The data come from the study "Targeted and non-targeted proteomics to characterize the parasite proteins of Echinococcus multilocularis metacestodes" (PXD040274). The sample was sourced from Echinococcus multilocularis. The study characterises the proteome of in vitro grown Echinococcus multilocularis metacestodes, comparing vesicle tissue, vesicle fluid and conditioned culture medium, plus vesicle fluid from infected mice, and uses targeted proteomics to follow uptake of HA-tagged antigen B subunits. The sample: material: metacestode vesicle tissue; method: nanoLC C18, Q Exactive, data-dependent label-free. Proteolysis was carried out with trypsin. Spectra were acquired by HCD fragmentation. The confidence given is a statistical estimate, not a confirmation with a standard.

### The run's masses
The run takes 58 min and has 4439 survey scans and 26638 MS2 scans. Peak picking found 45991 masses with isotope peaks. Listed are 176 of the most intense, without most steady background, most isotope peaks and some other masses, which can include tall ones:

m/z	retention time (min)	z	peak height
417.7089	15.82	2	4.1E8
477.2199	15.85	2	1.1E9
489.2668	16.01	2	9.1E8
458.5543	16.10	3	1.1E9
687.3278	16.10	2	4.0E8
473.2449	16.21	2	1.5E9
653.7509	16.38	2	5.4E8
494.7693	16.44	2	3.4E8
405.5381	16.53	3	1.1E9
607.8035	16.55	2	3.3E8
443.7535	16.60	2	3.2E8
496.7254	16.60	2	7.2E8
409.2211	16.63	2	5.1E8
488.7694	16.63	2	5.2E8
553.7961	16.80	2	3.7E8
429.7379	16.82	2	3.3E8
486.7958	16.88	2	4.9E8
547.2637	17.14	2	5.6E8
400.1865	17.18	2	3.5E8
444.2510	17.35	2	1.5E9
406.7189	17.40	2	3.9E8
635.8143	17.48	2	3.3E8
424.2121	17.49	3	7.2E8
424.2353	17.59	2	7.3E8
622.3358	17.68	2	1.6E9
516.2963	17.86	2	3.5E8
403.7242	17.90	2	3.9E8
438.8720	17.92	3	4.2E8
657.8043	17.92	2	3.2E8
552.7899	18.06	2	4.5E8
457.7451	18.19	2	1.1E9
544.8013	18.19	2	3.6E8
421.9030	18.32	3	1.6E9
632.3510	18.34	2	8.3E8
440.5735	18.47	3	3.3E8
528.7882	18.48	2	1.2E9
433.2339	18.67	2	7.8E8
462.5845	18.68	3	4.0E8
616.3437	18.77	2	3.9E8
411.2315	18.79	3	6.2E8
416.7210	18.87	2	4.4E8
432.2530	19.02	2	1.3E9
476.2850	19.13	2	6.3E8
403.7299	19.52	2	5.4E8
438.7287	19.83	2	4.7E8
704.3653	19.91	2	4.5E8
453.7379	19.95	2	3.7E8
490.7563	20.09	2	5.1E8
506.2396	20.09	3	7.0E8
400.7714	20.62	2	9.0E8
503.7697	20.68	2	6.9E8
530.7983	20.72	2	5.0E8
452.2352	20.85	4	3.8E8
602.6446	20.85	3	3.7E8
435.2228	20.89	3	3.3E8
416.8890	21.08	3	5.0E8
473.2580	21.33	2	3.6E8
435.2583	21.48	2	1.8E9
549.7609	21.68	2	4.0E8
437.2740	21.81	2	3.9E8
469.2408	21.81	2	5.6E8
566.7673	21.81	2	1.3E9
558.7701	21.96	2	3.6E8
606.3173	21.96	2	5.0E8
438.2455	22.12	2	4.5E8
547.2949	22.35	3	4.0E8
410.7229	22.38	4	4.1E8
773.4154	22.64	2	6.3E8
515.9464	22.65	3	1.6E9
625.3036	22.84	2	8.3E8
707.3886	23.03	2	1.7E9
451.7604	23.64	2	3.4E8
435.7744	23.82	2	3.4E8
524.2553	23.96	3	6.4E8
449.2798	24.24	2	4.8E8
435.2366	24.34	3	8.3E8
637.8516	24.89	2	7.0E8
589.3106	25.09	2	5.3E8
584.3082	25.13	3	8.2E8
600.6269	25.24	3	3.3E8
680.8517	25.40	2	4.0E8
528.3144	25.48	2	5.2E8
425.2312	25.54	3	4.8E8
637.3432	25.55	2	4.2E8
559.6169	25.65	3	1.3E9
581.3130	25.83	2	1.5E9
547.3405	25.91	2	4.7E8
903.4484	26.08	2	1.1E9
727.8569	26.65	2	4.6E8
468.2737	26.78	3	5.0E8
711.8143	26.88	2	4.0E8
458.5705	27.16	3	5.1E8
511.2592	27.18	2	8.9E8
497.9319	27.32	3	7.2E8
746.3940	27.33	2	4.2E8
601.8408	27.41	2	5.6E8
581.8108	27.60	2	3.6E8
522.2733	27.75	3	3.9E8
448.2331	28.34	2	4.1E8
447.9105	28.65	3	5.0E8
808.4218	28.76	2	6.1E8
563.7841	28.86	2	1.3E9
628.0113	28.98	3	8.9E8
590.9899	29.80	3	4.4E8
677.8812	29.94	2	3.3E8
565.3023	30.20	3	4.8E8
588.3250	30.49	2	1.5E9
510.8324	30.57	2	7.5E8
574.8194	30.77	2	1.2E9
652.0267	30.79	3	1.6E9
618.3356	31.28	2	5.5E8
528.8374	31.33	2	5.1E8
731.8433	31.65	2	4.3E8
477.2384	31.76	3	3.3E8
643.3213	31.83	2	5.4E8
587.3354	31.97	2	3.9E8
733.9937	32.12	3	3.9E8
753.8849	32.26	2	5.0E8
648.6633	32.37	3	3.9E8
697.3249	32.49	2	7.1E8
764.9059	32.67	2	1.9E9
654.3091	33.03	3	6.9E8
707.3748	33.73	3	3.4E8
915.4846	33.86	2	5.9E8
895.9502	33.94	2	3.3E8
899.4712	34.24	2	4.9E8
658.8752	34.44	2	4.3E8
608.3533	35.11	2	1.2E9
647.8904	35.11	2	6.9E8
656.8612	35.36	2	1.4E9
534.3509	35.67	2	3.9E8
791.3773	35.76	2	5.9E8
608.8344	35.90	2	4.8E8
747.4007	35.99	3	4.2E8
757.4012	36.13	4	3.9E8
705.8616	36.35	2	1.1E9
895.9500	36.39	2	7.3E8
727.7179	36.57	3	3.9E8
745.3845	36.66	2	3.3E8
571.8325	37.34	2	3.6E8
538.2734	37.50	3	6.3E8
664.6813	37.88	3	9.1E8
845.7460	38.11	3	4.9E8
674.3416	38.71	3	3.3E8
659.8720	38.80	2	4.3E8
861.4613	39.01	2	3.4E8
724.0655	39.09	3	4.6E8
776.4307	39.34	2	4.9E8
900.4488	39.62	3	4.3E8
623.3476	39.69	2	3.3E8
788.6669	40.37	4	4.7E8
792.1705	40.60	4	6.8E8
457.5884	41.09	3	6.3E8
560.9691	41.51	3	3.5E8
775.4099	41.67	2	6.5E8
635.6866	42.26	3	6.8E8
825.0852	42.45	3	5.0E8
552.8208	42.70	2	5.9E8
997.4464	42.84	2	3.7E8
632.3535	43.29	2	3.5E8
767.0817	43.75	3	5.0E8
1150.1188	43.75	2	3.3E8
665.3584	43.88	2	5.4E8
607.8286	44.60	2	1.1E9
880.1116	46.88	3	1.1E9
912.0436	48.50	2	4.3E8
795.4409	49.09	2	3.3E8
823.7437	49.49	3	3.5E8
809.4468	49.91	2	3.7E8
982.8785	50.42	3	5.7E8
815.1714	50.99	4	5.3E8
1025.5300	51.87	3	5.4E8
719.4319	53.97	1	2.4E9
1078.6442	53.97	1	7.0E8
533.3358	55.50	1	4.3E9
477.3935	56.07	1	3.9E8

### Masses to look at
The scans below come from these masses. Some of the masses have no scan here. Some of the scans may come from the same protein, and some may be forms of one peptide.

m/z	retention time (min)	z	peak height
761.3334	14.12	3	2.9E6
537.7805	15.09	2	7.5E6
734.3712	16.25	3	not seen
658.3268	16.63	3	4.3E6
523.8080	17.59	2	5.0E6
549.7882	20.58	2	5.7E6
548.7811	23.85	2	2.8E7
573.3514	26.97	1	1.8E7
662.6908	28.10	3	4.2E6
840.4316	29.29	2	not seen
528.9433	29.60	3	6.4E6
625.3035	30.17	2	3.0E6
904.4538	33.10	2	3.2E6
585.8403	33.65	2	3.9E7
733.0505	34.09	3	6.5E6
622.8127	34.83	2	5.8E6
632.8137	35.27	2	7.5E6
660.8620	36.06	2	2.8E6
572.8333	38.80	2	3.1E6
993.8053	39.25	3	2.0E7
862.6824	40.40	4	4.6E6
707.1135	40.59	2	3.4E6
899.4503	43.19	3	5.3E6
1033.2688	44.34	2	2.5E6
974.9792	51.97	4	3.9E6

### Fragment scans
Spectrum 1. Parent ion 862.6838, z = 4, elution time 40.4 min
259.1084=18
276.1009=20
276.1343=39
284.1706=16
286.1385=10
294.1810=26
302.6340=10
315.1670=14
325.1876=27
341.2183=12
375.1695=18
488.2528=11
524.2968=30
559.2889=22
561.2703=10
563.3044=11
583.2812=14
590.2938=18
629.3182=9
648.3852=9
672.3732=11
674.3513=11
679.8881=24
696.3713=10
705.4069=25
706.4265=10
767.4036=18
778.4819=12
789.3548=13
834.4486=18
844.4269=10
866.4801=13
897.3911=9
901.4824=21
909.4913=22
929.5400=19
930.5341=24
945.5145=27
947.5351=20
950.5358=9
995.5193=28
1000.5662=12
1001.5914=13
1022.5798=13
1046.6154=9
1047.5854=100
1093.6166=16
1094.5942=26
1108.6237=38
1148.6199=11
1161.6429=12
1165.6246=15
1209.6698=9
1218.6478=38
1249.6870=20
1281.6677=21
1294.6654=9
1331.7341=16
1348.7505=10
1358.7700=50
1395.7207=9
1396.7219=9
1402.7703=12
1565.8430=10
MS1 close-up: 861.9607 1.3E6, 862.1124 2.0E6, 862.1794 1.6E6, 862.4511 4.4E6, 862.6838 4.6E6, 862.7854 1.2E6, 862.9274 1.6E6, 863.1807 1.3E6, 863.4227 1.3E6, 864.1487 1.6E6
Candidate: VQITC[Carbamidomethyl]EERPDGYEFSYIPTLPGDYKINIK isolated at M+2 (confidence 60%); else something else (confidence 40%)
Annotation: 341.2183: b3; 375.1695: int ITC[Carbamidomethyl]; 524.2968: y9++; 561.2703: int PGDYK; 674.3513: int PGDYKI; 679.8881: y12++; 778.4819: y6; 789.3548: b13++; 897.3911: b15-H2O++; 950.5358: y8; 1047.5854: y9; 1358.7700: y12

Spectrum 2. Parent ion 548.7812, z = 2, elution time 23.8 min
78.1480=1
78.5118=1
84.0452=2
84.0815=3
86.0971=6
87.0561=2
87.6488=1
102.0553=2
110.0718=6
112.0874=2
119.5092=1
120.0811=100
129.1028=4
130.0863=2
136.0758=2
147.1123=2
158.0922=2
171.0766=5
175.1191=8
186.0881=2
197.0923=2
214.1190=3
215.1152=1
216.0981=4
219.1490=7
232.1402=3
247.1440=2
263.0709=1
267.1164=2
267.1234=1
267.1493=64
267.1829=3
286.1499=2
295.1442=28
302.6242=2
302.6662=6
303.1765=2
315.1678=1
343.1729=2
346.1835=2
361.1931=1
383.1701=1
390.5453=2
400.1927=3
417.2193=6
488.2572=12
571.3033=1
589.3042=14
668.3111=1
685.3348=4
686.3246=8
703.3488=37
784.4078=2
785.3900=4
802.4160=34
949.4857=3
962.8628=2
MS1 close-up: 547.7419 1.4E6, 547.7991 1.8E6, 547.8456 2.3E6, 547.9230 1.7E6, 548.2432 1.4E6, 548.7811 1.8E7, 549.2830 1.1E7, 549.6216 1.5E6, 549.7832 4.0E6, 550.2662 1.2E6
Candidate: FFVNTANAGR (confidence 99%)
Annotation: 87.0561: imm. N; 112.0874: imm. R-NH3; 120.0811: imm. F; 158.0922: y1-NH3; 175.1191: y1; 186.0881: int AN; 214.1190: int VN; 215.1152: y2-NH3; 216.0981: int NT; 219.1490: int FV-CO; 232.1402: y2; 247.1440: int FV; 267.1493: a2; 286.1499: y3-NH3; 295.1442: b2; 303.1765: y3; 315.1678: int VNT; 343.1729: y7-H2O++; 400.1927: y4-NH3; 417.2193: y4; 488.2572: y5; 589.3042: y6; 685.3348: y7-H2O; 686.3246: y7-NH3; 703.3488: y7; 784.4078: y8-H2O; 785.3900: y8-NH3; 802.4160: y8; 949.4857: y9

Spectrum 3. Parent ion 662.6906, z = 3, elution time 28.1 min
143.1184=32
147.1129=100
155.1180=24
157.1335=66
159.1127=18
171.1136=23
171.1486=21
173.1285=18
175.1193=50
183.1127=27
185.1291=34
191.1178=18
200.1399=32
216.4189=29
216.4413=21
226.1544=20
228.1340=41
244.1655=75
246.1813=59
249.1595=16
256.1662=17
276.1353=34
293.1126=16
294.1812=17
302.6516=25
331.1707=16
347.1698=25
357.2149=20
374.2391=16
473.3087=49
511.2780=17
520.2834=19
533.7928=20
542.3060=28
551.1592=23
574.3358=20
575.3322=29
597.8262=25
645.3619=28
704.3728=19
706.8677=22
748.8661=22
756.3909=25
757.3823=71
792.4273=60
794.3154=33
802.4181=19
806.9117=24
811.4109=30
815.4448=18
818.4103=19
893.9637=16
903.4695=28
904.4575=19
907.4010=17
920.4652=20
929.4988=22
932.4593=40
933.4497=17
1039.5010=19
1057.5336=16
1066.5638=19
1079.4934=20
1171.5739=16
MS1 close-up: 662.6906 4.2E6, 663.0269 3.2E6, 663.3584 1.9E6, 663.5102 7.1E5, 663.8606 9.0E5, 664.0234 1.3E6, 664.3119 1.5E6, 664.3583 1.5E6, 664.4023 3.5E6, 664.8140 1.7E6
Candidate: KAFQVLQNHQFGDVQVK (confidence 99%)
Annotation: 147.1129: y1; 183.1127: b2-NH3; 200.1399: b2; 228.1340: int QV; 246.1813: y2; 276.1353: int FQ; 347.1698: int AFQ; 357.2149: y3-NH3; 374.2391: y3; 473.3087: y4; 533.7928: b9++; 574.3358: b5; 597.8262: b10++; 645.3619: y6; 706.8677: y12++; 748.8661: b13-NH3++; 756.3909: y13++; 757.3823: b13++; 792.4273: y7; 806.9117: b14++; 893.9637: y15++; 903.4695: y8-NH3; 929.4988: y16++; 1057.5336: y9; 1066.5638: b9; 1171.5739: y10

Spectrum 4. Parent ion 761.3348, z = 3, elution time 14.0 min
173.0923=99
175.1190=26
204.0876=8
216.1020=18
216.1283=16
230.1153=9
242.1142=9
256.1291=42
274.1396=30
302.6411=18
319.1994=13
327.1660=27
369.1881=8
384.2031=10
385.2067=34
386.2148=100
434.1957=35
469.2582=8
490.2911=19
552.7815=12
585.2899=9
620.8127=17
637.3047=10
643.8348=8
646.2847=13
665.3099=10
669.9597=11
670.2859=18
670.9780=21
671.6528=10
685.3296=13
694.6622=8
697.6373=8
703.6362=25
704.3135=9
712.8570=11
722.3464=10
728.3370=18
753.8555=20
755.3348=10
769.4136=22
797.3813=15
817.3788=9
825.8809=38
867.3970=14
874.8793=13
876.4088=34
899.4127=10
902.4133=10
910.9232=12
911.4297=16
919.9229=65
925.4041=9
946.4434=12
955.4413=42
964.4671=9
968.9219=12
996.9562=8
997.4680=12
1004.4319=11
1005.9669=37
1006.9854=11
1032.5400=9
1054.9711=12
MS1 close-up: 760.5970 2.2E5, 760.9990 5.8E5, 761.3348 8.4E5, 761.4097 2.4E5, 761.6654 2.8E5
Candidate: no confident match

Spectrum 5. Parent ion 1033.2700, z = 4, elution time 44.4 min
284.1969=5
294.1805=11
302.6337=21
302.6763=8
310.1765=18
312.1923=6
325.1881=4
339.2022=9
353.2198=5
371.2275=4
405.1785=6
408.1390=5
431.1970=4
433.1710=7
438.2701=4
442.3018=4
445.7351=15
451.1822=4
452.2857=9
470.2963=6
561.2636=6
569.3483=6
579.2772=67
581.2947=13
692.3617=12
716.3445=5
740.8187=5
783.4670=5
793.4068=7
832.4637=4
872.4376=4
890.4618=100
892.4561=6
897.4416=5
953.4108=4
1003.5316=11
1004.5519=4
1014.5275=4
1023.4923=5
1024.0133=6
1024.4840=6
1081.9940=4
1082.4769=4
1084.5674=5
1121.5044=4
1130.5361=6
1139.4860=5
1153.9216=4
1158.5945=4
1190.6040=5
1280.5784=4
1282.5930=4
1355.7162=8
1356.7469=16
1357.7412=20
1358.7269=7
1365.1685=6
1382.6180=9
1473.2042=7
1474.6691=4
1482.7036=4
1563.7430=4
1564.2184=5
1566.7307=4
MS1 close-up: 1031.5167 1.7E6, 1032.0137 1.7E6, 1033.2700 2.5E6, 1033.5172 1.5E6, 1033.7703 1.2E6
Candidate: GLLSVVVDGPSKVQITC[Carbamidomethyl]EERPDGYEFSYIPTLPGDYK isolated at M+1 (confidence 90%)
Annotation: 284.1969: b3; 294.1805: int IPT-H2O; 310.1765: y2; 312.1923: int IPT; 353.2198: b4-H2O; 371.2275: b4; 433.1710: int PDGY; 442.3018: a5; 445.7351: y8++; 452.2857: b5-H2O; 470.2963: b5; 561.2636: y5-H2O; 579.2772: y5; 581.2947: int PTLPGD; 692.3617: y6; 783.4670: b8; 793.4068: y7; 872.4376: y8-H2O; 890.4618: y8; 1003.5316: y9; 1084.5674: b20++; 1190.6040: b22++; 1365.1685: b25++; 1473.2042: b27-H2O++; 1563.7430: b28++

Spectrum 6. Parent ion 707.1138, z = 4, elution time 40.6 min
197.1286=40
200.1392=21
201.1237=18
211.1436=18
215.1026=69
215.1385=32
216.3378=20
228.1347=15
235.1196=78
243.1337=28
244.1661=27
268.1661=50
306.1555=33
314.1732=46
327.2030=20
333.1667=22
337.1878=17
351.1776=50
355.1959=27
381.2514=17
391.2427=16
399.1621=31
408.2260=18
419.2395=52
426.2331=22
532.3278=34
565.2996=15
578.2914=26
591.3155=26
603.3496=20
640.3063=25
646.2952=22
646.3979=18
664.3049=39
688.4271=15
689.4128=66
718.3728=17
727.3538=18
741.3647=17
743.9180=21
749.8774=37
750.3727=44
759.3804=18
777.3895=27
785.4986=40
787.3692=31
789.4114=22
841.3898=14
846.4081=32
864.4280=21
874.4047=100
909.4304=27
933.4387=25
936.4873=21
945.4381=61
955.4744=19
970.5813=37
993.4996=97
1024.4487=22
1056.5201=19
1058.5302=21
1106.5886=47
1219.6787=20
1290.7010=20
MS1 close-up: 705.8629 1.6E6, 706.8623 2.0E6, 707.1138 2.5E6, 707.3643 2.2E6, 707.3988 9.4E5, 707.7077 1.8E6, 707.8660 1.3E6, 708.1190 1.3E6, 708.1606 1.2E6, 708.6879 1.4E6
Candidate: NVHPESISC[Carbamidomethyl]INSPVALLGFADDAAAKK isolated at M+1 (confidence 98%)
Annotation: 268.1661: int PVA; 333.1667: b3-H2O; 351.1776: b3; 355.1959: int SPVA; 381.2514: int PVAL; 603.3496: y6; 646.2952: b6-H2O; 664.3049: b6; 718.3728: y7; 743.9180: y15++; 759.3804: b7-H2O; 777.3895: b7; 789.4114: y8; 846.4081: b8-H2O; 864.4280: b8; 936.4873: y9; 993.4996: y10; 1024.4487: b9; 1106.5886: y11; 1219.6787: y12; 1290.7010: y13

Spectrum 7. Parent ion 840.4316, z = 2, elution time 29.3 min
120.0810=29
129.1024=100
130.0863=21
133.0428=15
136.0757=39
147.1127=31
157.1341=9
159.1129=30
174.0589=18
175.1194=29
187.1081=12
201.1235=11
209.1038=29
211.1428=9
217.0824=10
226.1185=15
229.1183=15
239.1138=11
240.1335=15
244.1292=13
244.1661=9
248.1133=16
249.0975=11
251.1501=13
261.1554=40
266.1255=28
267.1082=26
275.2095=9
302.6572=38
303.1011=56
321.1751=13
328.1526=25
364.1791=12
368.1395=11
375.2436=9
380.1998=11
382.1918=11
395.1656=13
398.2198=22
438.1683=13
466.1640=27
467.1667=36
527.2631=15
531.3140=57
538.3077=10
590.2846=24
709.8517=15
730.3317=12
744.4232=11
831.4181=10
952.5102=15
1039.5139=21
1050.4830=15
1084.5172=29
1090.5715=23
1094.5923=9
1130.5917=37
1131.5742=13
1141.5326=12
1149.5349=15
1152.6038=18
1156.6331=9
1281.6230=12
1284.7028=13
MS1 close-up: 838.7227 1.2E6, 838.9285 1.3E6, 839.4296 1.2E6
Candidate: HAHMLPSEFVPLSSK (confidence 90%)
Annotation: 120.0810: imm. F; 129.1024: y1-H2O; 130.0863: y1-NH3; 147.1127: y1; 209.1038: b2; 321.1751: y3; 328.1526: b3-H2O; 382.1918: int HML; 531.3140: y5; 590.2846: b5; 831.4181: p-H2O++; 1050.4830: b9; 1090.5715: y10; 1149.5349: b10

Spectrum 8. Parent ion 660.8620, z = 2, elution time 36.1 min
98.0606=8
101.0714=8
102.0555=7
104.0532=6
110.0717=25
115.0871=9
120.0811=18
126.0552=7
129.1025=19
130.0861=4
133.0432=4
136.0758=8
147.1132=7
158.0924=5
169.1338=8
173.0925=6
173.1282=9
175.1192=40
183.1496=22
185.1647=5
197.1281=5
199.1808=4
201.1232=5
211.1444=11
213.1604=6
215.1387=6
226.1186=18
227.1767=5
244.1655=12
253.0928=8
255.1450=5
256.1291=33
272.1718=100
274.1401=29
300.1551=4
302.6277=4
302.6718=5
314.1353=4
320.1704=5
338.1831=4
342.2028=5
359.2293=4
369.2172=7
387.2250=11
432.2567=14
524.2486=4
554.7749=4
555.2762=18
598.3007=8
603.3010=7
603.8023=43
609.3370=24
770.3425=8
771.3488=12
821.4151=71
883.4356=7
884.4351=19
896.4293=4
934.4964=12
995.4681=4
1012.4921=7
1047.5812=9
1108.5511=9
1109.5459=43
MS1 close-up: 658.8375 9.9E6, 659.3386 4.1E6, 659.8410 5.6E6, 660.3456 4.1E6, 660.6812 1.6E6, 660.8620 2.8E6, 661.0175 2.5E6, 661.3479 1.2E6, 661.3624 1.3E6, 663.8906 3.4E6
Candidate: SSVLLPDTSVFR (confidence 90%)
Annotation: 120.0811: imm. F; 158.0924: y1-NH3; 175.1192: y1; 256.1291: b3-H2O; 274.1401: b3; 314.1353: int PDT; 359.2293: a4; 369.2172: b4-H2O; 387.2250: b4; 609.3370: y5; 821.4151: y7; 934.4964: y8; 1047.5812: y9

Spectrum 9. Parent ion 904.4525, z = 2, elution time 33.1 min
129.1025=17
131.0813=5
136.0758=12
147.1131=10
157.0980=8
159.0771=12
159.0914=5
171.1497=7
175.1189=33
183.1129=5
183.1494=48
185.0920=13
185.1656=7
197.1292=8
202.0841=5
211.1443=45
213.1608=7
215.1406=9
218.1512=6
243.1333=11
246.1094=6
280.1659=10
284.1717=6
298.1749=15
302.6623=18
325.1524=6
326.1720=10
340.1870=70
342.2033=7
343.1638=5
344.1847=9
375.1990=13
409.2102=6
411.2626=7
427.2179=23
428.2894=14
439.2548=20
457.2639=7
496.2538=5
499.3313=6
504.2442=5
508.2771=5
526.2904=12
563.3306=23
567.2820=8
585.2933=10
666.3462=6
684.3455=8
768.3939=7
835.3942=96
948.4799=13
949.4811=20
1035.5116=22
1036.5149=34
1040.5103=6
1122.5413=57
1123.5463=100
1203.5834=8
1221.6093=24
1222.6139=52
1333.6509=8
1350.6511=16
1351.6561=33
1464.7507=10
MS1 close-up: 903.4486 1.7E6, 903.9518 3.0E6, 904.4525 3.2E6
Candidate: SASPLEVSSLPAYEAER isolated at M+2 (confidence 99%)
Annotation: 131.0813: a2; 136.0758: imm. Y; 159.0771: b2; 175.1189: y1; 246.1094: b3; 280.1659: int SPL-H2O; 298.1749: int SPL; 325.1524: b4-H2O; 340.1870: int PLE; 342.2033: int LEV; 343.1638: b4; 375.1990: y3; 427.2179: int SPLE; 439.2548: int PLEV; 504.2442: y4; 526.2904: int PLEVS; 567.2820: b6-H2O; 585.2933: b6; 666.3462: b7-H2O; 684.3455: b7; 835.3942: y7; 948.4799: y8; 949.4811: y8 isotope; 1035.5116: y9; 1036.5149: y9 isotope; 1122.5413: y10; 1123.5463: y10 isotope; 1203.5834: y11-H2O; 1221.6093: y11; 1222.6139: y11 isotope; 1333.6509: y12-NH3; 1350.6511: y12; 1351.6561: y12 isotope

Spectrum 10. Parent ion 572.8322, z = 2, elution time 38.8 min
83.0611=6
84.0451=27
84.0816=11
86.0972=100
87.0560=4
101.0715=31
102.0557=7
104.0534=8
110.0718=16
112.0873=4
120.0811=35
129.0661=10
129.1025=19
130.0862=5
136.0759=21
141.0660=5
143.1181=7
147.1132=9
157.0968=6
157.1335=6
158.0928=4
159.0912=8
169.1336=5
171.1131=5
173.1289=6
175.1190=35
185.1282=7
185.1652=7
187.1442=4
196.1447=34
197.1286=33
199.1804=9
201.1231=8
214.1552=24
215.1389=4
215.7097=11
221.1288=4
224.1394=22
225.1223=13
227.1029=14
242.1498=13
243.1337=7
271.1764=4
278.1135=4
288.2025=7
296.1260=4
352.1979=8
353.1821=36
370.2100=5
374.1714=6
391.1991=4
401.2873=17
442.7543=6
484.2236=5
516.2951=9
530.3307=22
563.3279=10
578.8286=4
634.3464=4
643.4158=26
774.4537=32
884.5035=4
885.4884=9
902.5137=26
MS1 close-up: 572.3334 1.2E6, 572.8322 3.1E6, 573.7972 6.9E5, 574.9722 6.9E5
Candidate: QLQMLELIR isolated at M+1 (confidence 99%)
Annotation: 84.0451: imm. E-H2O; 86.0972: imm. L/I; 101.0715: a1; 102.0557: imm. E; 104.0534: imm. M; 112.0873: imm. R-NH3; 158.0928: y1-NH3; 175.1190: y1; 214.1552: a2; 215.1389: int LE-CO; 224.1394: b2-H2O; 225.1223: b2-NH3; 242.1498: b2; 243.1337: int LE; 271.1764: y2-NH3; 288.2025: y2; 352.1979: b3-H2O; 353.1821: b3-NH3; 370.2100: b3; 401.2873: y3; 442.7543: y7-H2O++; 484.2236: b4-NH3; 530.3307: y4; 563.3279: p-H2O++; 643.4158: y5; 774.4537: y6; 884.5035: y7-H2O; 885.4884: y7-NH3; 902.5137: y7

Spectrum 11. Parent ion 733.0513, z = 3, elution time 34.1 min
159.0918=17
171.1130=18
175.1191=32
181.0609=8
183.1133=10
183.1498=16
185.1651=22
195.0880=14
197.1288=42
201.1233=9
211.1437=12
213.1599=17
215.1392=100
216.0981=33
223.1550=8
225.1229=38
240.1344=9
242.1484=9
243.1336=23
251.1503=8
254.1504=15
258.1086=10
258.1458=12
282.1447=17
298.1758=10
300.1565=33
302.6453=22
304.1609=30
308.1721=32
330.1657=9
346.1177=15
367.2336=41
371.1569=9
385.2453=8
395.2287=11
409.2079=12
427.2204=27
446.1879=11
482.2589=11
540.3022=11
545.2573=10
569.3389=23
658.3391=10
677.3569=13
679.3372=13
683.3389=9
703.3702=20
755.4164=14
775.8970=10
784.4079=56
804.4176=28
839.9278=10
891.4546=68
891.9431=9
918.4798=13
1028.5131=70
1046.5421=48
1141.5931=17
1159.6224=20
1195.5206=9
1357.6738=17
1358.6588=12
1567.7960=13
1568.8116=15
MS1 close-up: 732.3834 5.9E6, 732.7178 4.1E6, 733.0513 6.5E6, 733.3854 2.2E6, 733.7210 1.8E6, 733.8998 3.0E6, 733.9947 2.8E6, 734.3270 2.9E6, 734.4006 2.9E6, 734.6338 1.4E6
Candidate: EIGISQPLSEIHSTGASLAER isolated at M+2 (confidence 99%)
Annotation: 171.1130: int IG; 175.1191: y1; 183.1133: int IS-H2O; 183.1498: int PL-CO; 201.1233: int IS; 211.1437: int PL; 215.1392: a2; 216.0981: int SQ; 223.1550: int IH-CO; 225.1229: b2-H2O; 240.1344: int GIS-H2O; 243.1336: b2; 251.1503: int IH; 258.1458: int GIS; 282.1447: b3-H2O; 298.1758: int PLS; 300.1565: b3; 304.1609: y2; 330.1657: int LSE; 395.2287: b4-H2O; 427.2204: int PLSE; 482.2589: b5-H2O; 540.3022: int PLSEI; 677.3569: int PLSEIH; 679.3372: y13++; 703.3702: y7; 775.8970: y15-NH3++; 784.4079: y15++; 804.4176: y8; 839.9278: y16-NH3++; 891.4546: y9; 891.9431: y17++; 1028.5131: y10; 1141.5931: y11; 1357.6738: y13; 1567.7960: y15; 1568.8116: y15 isotope

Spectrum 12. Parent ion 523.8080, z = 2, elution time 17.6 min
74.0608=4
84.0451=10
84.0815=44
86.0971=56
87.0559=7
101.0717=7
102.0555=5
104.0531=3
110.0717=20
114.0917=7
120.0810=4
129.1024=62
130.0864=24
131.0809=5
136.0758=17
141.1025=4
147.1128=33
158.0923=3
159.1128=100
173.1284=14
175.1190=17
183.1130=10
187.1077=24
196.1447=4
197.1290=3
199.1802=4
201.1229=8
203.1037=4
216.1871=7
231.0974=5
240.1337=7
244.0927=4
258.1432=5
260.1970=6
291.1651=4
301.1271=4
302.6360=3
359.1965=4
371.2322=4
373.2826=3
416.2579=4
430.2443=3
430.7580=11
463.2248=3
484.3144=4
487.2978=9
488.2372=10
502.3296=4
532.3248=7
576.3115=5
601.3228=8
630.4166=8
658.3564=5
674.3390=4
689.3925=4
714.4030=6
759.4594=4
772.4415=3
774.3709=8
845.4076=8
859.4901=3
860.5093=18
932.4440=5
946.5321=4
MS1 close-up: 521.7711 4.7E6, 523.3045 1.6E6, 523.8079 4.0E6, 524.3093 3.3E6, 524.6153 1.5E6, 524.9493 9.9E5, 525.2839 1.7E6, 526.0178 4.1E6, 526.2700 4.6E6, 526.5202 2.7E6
Candidate: SVTEKEILK (confidence 99%)
Annotation: 74.0608: imm. T; 84.0451: imm. E-H2O; 84.0815: imm. K-NH3; 86.0971: imm. L/I; 102.0555: imm. E; 129.1024: y1-H2O; 130.0864: y1-NH3; 147.1128: y1; 159.1128: a2; 173.1284: int VT-CO; 183.1130: int VT-H2O; 187.1077: b2; 201.1229: int VT; 203.1037: int TE-CO; 231.0974: int TE; 240.1337: int EK-H2O; 258.1432: int EK; 260.1970: y2; 371.2322: y6-H2O++; 373.2826: y3; 430.7580: y7++; 484.3144: y4-H2O; 488.2372: int TEKE; 630.4166: y5; 674.3390: b6; 759.4594: y6; 860.5093: y7

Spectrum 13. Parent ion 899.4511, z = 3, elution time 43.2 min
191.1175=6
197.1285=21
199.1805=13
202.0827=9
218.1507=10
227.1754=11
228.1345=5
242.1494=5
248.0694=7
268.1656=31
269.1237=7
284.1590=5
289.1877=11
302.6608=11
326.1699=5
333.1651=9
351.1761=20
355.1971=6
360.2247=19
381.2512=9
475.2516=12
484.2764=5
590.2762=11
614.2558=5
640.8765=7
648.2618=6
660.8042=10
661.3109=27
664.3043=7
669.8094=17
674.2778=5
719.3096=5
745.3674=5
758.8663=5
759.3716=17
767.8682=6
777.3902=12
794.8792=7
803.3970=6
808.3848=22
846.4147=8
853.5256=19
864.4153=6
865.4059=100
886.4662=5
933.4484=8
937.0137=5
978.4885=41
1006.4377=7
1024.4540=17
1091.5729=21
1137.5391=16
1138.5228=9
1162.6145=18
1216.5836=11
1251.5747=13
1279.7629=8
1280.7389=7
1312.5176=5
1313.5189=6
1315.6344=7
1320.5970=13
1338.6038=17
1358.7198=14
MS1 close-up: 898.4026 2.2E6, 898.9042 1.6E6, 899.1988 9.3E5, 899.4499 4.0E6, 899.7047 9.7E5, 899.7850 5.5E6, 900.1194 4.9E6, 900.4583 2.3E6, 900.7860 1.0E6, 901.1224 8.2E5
Candidate: NVHPESISC[Carbamidomethyl]INSPVALLGFADDAAAK (confidence 99%)
Annotation: 197.1285: int PV; 199.1805: int LL-CO; 202.0827: int NS; 218.1507: y2; 227.1754: int LL; 228.1345: int IN; 248.0694: int SC[Carbamidomethyl]; 268.1656: int PVA; 284.1590: int SPV; 289.1877: y3; 333.1651: b3-H2O; 351.1761: b3; 355.1971: int SPVA; 360.2247: y4; 381.2512: int PVAL; 475.2516: y5; 590.2762: y6; 660.8042: b12-H2O++; 661.3109: y7; 664.3043: b6; 669.8094: b12++; 674.2778: int PESISC[Carbamidomethyl]; 758.8663: b14-H2O++; 759.3716: b7-H2O; 767.8682: b14++; 777.3902: b7; 794.8792: b15-NH3++; 803.3970: b15++; 808.3848: y8; 846.4147: b8-H2O; 864.4153: b8; 865.4059: y9; 978.4885: y10; 1006.4377: b9-H2O; 1024.4540: b9; 1091.5729: y11; 1137.5391: b10; 1162.6145: y12; 1251.5747: b11; 1320.5970: b12-H2O; 1338.6038: b12; 1358.7198: y14

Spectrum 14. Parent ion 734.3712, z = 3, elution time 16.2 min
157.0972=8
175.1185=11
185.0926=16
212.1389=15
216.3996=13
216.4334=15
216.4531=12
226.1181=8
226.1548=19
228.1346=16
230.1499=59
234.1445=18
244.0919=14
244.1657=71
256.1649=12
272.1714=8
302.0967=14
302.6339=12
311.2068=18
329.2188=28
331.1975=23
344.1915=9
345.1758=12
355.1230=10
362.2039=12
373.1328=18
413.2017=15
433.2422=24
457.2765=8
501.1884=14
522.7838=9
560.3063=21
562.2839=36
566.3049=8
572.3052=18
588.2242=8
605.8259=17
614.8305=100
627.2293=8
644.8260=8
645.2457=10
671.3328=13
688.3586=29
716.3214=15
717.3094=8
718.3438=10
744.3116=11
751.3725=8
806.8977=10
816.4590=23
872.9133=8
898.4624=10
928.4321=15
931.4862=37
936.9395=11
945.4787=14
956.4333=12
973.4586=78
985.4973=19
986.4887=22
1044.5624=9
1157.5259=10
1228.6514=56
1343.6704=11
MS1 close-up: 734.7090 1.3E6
Candidate: TKVQDQSADPSIDKQSAASPK (confidence 99%)
Annotation: 157.0972: y3-H2O++; 185.0926: int PS; 212.1389: b2-H2O; 226.1548: y2-H2O; 228.1346: y5-H2O++; 230.1499: b2; 244.0919: int QD; 244.1657: y2; 311.2068: b3-H2O; 329.2188: b3; 331.1975: y3; 344.1915: int KQS; 413.2017: int DPSI; 457.2765: b4; 522.7838: y10++; 560.3063: y6; 566.3049: y11++; 572.3052: b5; 605.8259: y12-H2O++; 614.8305: y12++; 671.3328: y7-NH3; 688.3586: y7; 751.3725: y15++; 806.8977: y16-NH3++; 816.4590: y8; 872.9133: y17++; 928.4321: y18-NH3++; 931.4862: y9; 936.9395: y18++; 956.4333: b9-NH3; 973.4586: b9; 986.4887: y19++; 1044.5624: y10; 1157.5259: b11; 1228.6514: y12; 1343.6704: y13

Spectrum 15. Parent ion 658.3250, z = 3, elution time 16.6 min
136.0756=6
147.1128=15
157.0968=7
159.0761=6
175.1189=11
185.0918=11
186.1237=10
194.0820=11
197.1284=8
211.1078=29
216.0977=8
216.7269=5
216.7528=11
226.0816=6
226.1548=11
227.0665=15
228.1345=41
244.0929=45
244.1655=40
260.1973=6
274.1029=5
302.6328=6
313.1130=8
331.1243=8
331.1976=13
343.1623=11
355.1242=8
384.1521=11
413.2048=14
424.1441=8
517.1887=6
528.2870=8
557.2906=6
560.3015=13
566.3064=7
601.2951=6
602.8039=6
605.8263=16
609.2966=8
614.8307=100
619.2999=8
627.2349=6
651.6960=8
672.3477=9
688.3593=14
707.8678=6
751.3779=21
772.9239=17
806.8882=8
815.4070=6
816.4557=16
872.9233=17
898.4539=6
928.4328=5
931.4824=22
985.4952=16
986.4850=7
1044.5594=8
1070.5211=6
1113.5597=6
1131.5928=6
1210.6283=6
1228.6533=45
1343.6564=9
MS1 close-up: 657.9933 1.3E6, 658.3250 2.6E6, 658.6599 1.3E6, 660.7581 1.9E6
Candidate: VQDQSADPSIDKQSAASPK isolated at M+1 (confidence 99%)
Annotation: 147.1128: y1; 157.0968: y3-H2O++; 159.0761: int SA; 185.0918: int PS; 211.1078: b2-NH3; 216.0977: int QS; 226.1548: y2-H2O; 228.1345: b2; 244.0929: int QD; 244.1655: y2; 274.1029: int SAD; 313.1130: int DQS-H2O; 331.1243: int DQS; 331.1976: y3; 343.1623: b3; 413.2048: int DPSI; 557.2906: y11-H2O++; 560.3015: y6; 566.3064: y11++; 605.8263: y12-H2O++; 614.8307: y12++; 672.3477: y13++; 688.3593: y7; 707.8678: y14++; 751.3779: y15++; 806.8882: y16-NH3++; 815.4070: y16++; 816.4557: y8; 872.9233: y17++; 928.4328: y18-NH3++; 931.4824: y9; 986.4850: p++; 1044.5594: y10; 1131.5928: y11; 1210.6283: y12-H2O; 1228.6533: y12

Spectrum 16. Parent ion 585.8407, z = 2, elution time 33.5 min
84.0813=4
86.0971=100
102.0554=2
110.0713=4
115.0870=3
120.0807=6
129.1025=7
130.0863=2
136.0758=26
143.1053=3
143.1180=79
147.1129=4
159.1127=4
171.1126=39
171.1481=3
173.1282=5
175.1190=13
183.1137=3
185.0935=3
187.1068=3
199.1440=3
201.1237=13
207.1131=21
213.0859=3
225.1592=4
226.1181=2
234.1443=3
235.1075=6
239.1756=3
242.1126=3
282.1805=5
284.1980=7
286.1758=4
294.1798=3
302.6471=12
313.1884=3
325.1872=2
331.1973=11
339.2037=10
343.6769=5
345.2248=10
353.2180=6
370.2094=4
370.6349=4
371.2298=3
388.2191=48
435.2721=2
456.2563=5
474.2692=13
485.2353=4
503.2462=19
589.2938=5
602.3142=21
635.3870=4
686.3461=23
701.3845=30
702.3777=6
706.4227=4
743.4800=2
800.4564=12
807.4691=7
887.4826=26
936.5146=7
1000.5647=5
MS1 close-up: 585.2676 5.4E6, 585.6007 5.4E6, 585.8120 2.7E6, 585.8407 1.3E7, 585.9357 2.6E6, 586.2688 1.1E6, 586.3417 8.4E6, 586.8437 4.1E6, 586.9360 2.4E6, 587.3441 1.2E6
Candidate: GLLSVVVDGPSK (confidence 99%)
Annotation: 84.0813: imm. K-NH3; 86.0971: imm. L/I; 129.1025: y1-H2O; 130.0863: y1-NH3; 143.1180: a2; 147.1129: y1; 159.1127: int SV-CO; 171.1126: b2; 171.1481: int VV-CO; 173.1282: int LS-CO; 183.1137: int LS-H2O; 185.0935: int PS; 187.1068: int SV; 199.1440: int VV; 201.1237: int LS; 234.1443: y2; 242.1126: int GPS; 284.1980: b3; 286.1758: int SVV; 313.1884: y3-H2O; 331.1973: y3; 353.2180: b4-H2O; 370.2094: y4-H2O; 371.2298: b4; 388.2191: y4; 485.2353: y5-H2O; 503.2462: y5; 602.3142: y6; 701.3845: y7; 800.4564: y8; 887.4826: y9; 1000.5647: y10

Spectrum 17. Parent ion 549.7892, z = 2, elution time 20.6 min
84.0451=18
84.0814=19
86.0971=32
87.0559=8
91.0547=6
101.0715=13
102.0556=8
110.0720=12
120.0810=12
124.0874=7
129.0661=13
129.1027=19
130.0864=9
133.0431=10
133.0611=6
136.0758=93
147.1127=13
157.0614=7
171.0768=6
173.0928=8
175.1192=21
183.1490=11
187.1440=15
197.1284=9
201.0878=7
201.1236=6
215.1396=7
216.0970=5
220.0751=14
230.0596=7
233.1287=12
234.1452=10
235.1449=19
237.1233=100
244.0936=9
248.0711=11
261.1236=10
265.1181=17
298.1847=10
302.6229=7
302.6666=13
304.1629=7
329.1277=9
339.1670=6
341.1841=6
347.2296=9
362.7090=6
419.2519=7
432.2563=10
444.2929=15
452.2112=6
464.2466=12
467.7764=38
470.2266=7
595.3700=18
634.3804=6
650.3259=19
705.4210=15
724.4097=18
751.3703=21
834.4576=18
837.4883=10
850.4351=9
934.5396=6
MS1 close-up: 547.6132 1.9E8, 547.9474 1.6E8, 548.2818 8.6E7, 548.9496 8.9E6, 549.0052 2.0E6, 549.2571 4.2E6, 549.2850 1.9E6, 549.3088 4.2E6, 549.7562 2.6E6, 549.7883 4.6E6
Candidate: TYEATSVISK (confidence 99%)
Annotation: 84.0451: imm. E-H2O; 84.0814: imm. K-NH3; 86.0971: imm. L/I; 102.0556: imm. E; 129.1027: y1-H2O; 130.0864: y1-NH3; 136.0758: imm. Y; 147.1127: y1; 234.1452: y2; 237.1233: a2; 265.1181: b2; 347.2296: y3; 634.3804: y6; 705.4210: y7; 834.4576: y8

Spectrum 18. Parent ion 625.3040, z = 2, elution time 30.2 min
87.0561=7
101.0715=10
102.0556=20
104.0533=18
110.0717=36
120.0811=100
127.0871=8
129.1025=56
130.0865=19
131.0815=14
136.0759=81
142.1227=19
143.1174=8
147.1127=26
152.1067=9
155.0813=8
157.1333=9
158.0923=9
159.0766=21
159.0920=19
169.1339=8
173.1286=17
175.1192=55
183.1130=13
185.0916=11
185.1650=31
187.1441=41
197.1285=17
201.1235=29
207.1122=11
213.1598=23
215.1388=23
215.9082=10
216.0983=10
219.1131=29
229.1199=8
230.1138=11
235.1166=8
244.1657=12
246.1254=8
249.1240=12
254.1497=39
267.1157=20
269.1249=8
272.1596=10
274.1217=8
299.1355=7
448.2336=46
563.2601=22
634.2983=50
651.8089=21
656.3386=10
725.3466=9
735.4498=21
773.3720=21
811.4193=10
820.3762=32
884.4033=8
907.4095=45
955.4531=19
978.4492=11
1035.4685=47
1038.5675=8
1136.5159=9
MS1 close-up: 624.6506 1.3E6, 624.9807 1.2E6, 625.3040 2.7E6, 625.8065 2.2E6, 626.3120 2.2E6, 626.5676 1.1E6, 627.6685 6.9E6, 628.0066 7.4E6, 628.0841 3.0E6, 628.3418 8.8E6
Candidate: LTGASWADAMAR (confidence 99%)
Annotation: 104.0533: imm. M; 158.0923: y1-NH3; 159.0920: imm. W; 175.1192: y1; 187.1441: a2; 197.1285: b2-H2O; 215.1388: b2; 216.0983: int GAS; 230.1138: int TGA; 244.1657: a3; 254.1497: b3-H2O; 272.1596: b3; 274.1217: int AMA; 448.2336: y4; 563.2601: y5; 634.2983: y6; 820.3762: y7; 907.4095: y8; 978.4492: y9; 1035.4685: y10; 1136.5159: y11

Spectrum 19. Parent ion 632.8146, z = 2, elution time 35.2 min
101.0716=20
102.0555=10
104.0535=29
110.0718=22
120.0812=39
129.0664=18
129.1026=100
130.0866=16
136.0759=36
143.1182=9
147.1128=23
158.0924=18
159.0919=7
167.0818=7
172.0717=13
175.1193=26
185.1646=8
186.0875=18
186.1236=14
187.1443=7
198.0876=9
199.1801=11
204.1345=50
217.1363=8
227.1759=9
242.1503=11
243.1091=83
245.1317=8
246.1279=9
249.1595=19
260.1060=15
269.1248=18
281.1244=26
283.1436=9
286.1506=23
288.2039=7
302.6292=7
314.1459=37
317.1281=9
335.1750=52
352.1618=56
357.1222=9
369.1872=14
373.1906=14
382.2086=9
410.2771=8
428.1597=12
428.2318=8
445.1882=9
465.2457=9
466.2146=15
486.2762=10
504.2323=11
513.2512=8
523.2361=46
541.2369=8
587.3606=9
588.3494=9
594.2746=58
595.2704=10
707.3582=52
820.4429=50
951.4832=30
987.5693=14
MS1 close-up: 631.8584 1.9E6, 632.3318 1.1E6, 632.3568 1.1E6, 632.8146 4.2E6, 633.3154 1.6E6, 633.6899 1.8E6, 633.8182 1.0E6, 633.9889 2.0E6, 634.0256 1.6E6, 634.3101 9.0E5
Candidate: AGNAMLLAGMMGK (confidence 99%)
Annotation: 101.0716: a2; 104.0535: imm. M; 129.0664: b2; 129.1026: y1-H2O; 130.0866: y1-NH3; 147.1128: y1; 158.0924: int NA-CO; 172.0717: int GN; 186.0875: int NA; 186.1236: y2-H2O; 199.1801: int LL-CO; 204.1345: y2; 217.1363: int ML-CO; 227.1759: int LL; 242.1503: int LAG; 243.1091: b3; 245.1317: int ML; 260.1060: int AGM; 286.1506: a4; 314.1459: b4; 317.1281: int NAM; 335.1750: y3; 373.1906: int LAGM; 428.1597: b5-NH3; 445.1882: b5; 466.2146: y4; 523.2361: y5; 594.2746: y6; 707.3582: y7; 820.4429: y8; 951.4832: y9

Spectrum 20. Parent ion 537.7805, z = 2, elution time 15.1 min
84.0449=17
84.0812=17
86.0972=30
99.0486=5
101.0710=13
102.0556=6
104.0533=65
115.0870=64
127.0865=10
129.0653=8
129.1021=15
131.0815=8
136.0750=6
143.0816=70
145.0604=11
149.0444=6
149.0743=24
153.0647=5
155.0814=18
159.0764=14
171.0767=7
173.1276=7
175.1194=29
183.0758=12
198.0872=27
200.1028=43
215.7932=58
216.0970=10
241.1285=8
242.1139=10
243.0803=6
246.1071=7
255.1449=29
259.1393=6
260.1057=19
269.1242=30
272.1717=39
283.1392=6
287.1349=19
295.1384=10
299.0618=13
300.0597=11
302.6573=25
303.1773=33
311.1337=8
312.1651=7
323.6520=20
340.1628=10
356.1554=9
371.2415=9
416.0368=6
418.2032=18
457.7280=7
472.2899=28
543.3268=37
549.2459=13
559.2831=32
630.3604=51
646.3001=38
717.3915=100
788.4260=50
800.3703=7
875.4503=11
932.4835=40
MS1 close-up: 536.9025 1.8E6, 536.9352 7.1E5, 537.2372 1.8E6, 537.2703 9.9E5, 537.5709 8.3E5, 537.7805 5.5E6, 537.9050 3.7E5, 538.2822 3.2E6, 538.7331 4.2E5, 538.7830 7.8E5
Candidate: AAGSASSATVPR (confidence 99%)
Annotation: 101.0710: int AG-CO; 115.0870: a2; 129.0653: int AG; 131.0815: int SA-CO; 143.0816: b2; 145.0604: int GS; 159.0764: int SA; 175.1194: y1; 198.0872: int AGS-H2O; 200.1028: b3; 216.0970: int AGS; 246.1071: int SAS; 255.1449: y2-NH3; 259.1393: a4; 269.1242: b4-H2O; 272.1717: y2; 287.1349: b4; 340.1628: b5-H2O; 371.2415: y3; 472.2899: y4; 543.3268: y5; 630.3604: y6; 717.3915: y7; 788.4260: y8; 875.4503: y9; 932.4835: y10

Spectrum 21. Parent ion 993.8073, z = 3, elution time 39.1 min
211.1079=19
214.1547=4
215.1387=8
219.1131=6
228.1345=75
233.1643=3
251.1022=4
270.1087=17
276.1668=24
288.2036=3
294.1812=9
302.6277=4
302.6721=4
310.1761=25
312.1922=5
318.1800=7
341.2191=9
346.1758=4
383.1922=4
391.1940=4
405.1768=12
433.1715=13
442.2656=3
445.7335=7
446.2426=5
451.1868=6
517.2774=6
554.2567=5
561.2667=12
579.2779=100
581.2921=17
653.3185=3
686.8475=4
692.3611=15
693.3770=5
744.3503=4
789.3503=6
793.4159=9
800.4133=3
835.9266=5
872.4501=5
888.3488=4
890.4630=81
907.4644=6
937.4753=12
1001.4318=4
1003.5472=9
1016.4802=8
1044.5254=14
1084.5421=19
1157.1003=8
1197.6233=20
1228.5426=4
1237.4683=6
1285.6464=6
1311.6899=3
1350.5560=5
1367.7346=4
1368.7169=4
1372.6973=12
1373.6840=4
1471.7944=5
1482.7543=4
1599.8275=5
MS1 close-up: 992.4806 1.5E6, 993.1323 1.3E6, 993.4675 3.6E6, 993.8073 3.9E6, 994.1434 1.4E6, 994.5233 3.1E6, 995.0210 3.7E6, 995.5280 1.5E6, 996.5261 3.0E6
Candidate: VQITC[Carbamidomethyl]EERPDGYEFSYIPTLPGDYK isolated at M+2 (confidence 99%)
Annotation: 211.1079: b2-NH3; 215.1387: int IT; 228.1345: b2; 251.1022: int SY; 270.1087: int PDG; 294.1812: int IPT-H2O; 310.1761: y2; 312.1922: int IPT; 341.2191: b3; 383.1922: int LPGD; 433.1715: int PDGY; 442.2656: b4; 445.7335: y8++; 561.2667: y5-H2O; 579.2779: y5; 581.2921: int PTLPGD; 692.3611: y6; 789.3503: b13++; 793.4159: y7; 872.4501: y8-H2O; 890.4630: y8; 1003.5472: y9; 1016.4802: b8

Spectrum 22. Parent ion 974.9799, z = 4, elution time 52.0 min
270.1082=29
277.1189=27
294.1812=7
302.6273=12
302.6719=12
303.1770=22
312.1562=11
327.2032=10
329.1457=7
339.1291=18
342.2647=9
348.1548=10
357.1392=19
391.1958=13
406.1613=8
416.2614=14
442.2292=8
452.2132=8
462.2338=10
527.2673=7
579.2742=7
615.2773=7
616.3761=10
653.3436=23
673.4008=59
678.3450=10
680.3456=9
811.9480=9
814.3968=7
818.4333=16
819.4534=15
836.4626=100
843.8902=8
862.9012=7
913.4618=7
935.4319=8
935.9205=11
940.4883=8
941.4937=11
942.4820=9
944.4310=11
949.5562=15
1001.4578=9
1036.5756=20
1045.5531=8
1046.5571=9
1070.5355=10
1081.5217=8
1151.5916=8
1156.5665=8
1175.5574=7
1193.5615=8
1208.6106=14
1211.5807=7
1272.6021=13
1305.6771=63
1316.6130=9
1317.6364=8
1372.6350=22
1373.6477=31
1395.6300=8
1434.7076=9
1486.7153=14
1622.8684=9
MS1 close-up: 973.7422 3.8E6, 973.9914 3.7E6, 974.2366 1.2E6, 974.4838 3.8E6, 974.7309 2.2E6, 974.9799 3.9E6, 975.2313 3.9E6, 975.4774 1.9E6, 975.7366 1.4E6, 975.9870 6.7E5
Candidate: LSEYPQLLHEMENTMALLAFEEPGDSIYGSLLGAR isolated at M+2 (confidence 70%); else LSEYPQLLHEMEN[Deamidated]TMALLAFEEPGDSIYGSLLGAR isolated at M+1 (confidence 10%); else LSEYPQ[Deamidated]LLHEMENTMALLAFEEPGDSIYGSLLGAR isolated at M+1 (confidence 10%)
Annotation for the first candidate: 270.1082: int PGD; 277.1189: int FE; 303.1770: y3; 312.1562: b3-H2O; 348.1548: int AFE; 357.1392: int PGDS; 406.1613: int FEE; 416.2614: y4; 616.3761: y6; 653.3436: y13++; 673.4008: y7; 814.3968: b7-NH3; 836.4626: y8; 935.4319: b16-H2O++; 935.9205: b16-NH3++; 944.4310: b16++; 949.5562: y9; 1036.5756: y10; 1151.5916: y11; 1208.6106: y12; 1305.6771: y13; 1372.6350: b24++; 1434.7076: y14

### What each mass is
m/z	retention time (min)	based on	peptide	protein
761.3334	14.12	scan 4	not assigned	-
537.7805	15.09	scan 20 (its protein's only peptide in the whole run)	AAGSASSATVPR	Ran binding protein 9 (A0A068YDU5) (rests on one peptide)
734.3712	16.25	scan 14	TKVQDQSADPSIDKQSAASPK	Nucleolin (A0A068Y5C6)
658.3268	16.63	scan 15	VQDQSADPSIDKQSAASPK isolated at M+1	Nucleolin (A0A068Y5C6)
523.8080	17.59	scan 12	SVTEKEILK	Nucleolin (A0A068Y5C6)
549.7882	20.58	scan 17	TYEATSVISK	Filamin (A0A068YFL8)
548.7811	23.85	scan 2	FFVNTANAGR	Filamin (A0A068YFL8)
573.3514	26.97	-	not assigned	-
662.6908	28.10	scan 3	KAFQVLQNHQFGDVQVK	Nucleolin (A0A068Y5C6)
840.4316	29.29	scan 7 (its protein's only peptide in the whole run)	HAHMLPSEFVPLSSK	Zinc finger protein 598 (A0A068YGT5) (rests on one peptide)
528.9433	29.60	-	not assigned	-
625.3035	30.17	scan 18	LTGASWADAMAR	Expressed conserved protein (A0A068YFY3)
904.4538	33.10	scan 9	SASPLEVSSLPAYEAER isolated at M+2	Expressed conserved protein (A0A068YFY3)
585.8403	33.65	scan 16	GLLSVVVDGPSK	Filamin (A0A068YFL8)
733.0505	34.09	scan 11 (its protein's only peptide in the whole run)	EIGISQPLSEIHSTGASLAER isolated at M+2	Ran binding protein 9 (A0A068YDU5) (rests on one peptide)
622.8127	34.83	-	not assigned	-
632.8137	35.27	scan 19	AGNAMLLAGMMGK	Filamin (A0A068YFL8)
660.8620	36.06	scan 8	SSVLLPDTSVFR	Expressed conserved protein (A0A068YFY3)
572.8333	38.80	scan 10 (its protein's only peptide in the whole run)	QLQMLELIR isolated at M+1	Ran binding protein 9 (A0A068YDU5) (rests on one peptide)
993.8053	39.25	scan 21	VQITC[Carbamidomethyl]EERPDGYEFSYIPTLPGDYK isolated at M+2	Filamin (A0A068YFL8)
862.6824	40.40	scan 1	VQITC[Carbamidomethyl]EERPDGYEFSYIPTLPGDYKINIK isolated at M+2 (uncertain)	Filamin (A0A068YFL8), if the peptide is right
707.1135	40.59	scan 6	NVHPESISC[Carbamidomethyl]INSPVALLGFADDAAAKK isolated at M+1	Nucleolin (A0A068Y5C6)
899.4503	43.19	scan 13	NVHPESISC[Carbamidomethyl]INSPVALLGFADDAAAK	Nucleolin (A0A068Y5C6)
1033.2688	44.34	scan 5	GLLSVVVDGPSKVQITC[Carbamidomethyl]EERPDGYEFSYIPTLPGDYK isolated at M+1	Filamin (A0A068YFL8)
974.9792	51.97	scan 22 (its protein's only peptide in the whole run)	LSEYPQLLHEMENTMALLAFEEPGDSIYGSLLGAR isolated at M+2 (uncertain)	Ran binding protein 9 (A0A068YDU5) (rests on one peptide)

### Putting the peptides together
- Scans 2, 5, 16, 17, 19 and 21: 6 peptides of Filamin (EmuJ_000859700, A0A068YFL8). These scans cover residues 2084-2130, 2182-2191 and 2222-2234 of its 2346 residues. Scan 1 may belong here too.
- Scans 3, 6, 12, 13, 14 and 15: 6 peptides of Nucleolin (EmuJ_000462200, A0A068Y5C6). These scans cover residues 177-203, 257-265, 301-317 and 473-493 of its 634 residues.
- Scans 8, 9 and 18: 3 peptides of Expressed conserved protein (EmuJ_000888500, A0A068YFY3). These scans cover residues 33-61 and 342-353 of its 363 residues.
- Scans 10, 11, 20 and 22: 4 peptides of Ran binding protein 9 (EmuJ_001047200, A0A068YDU5). These scans cover residues 69-89, 128-136, 159-193 and 248-259 of its 285 residues.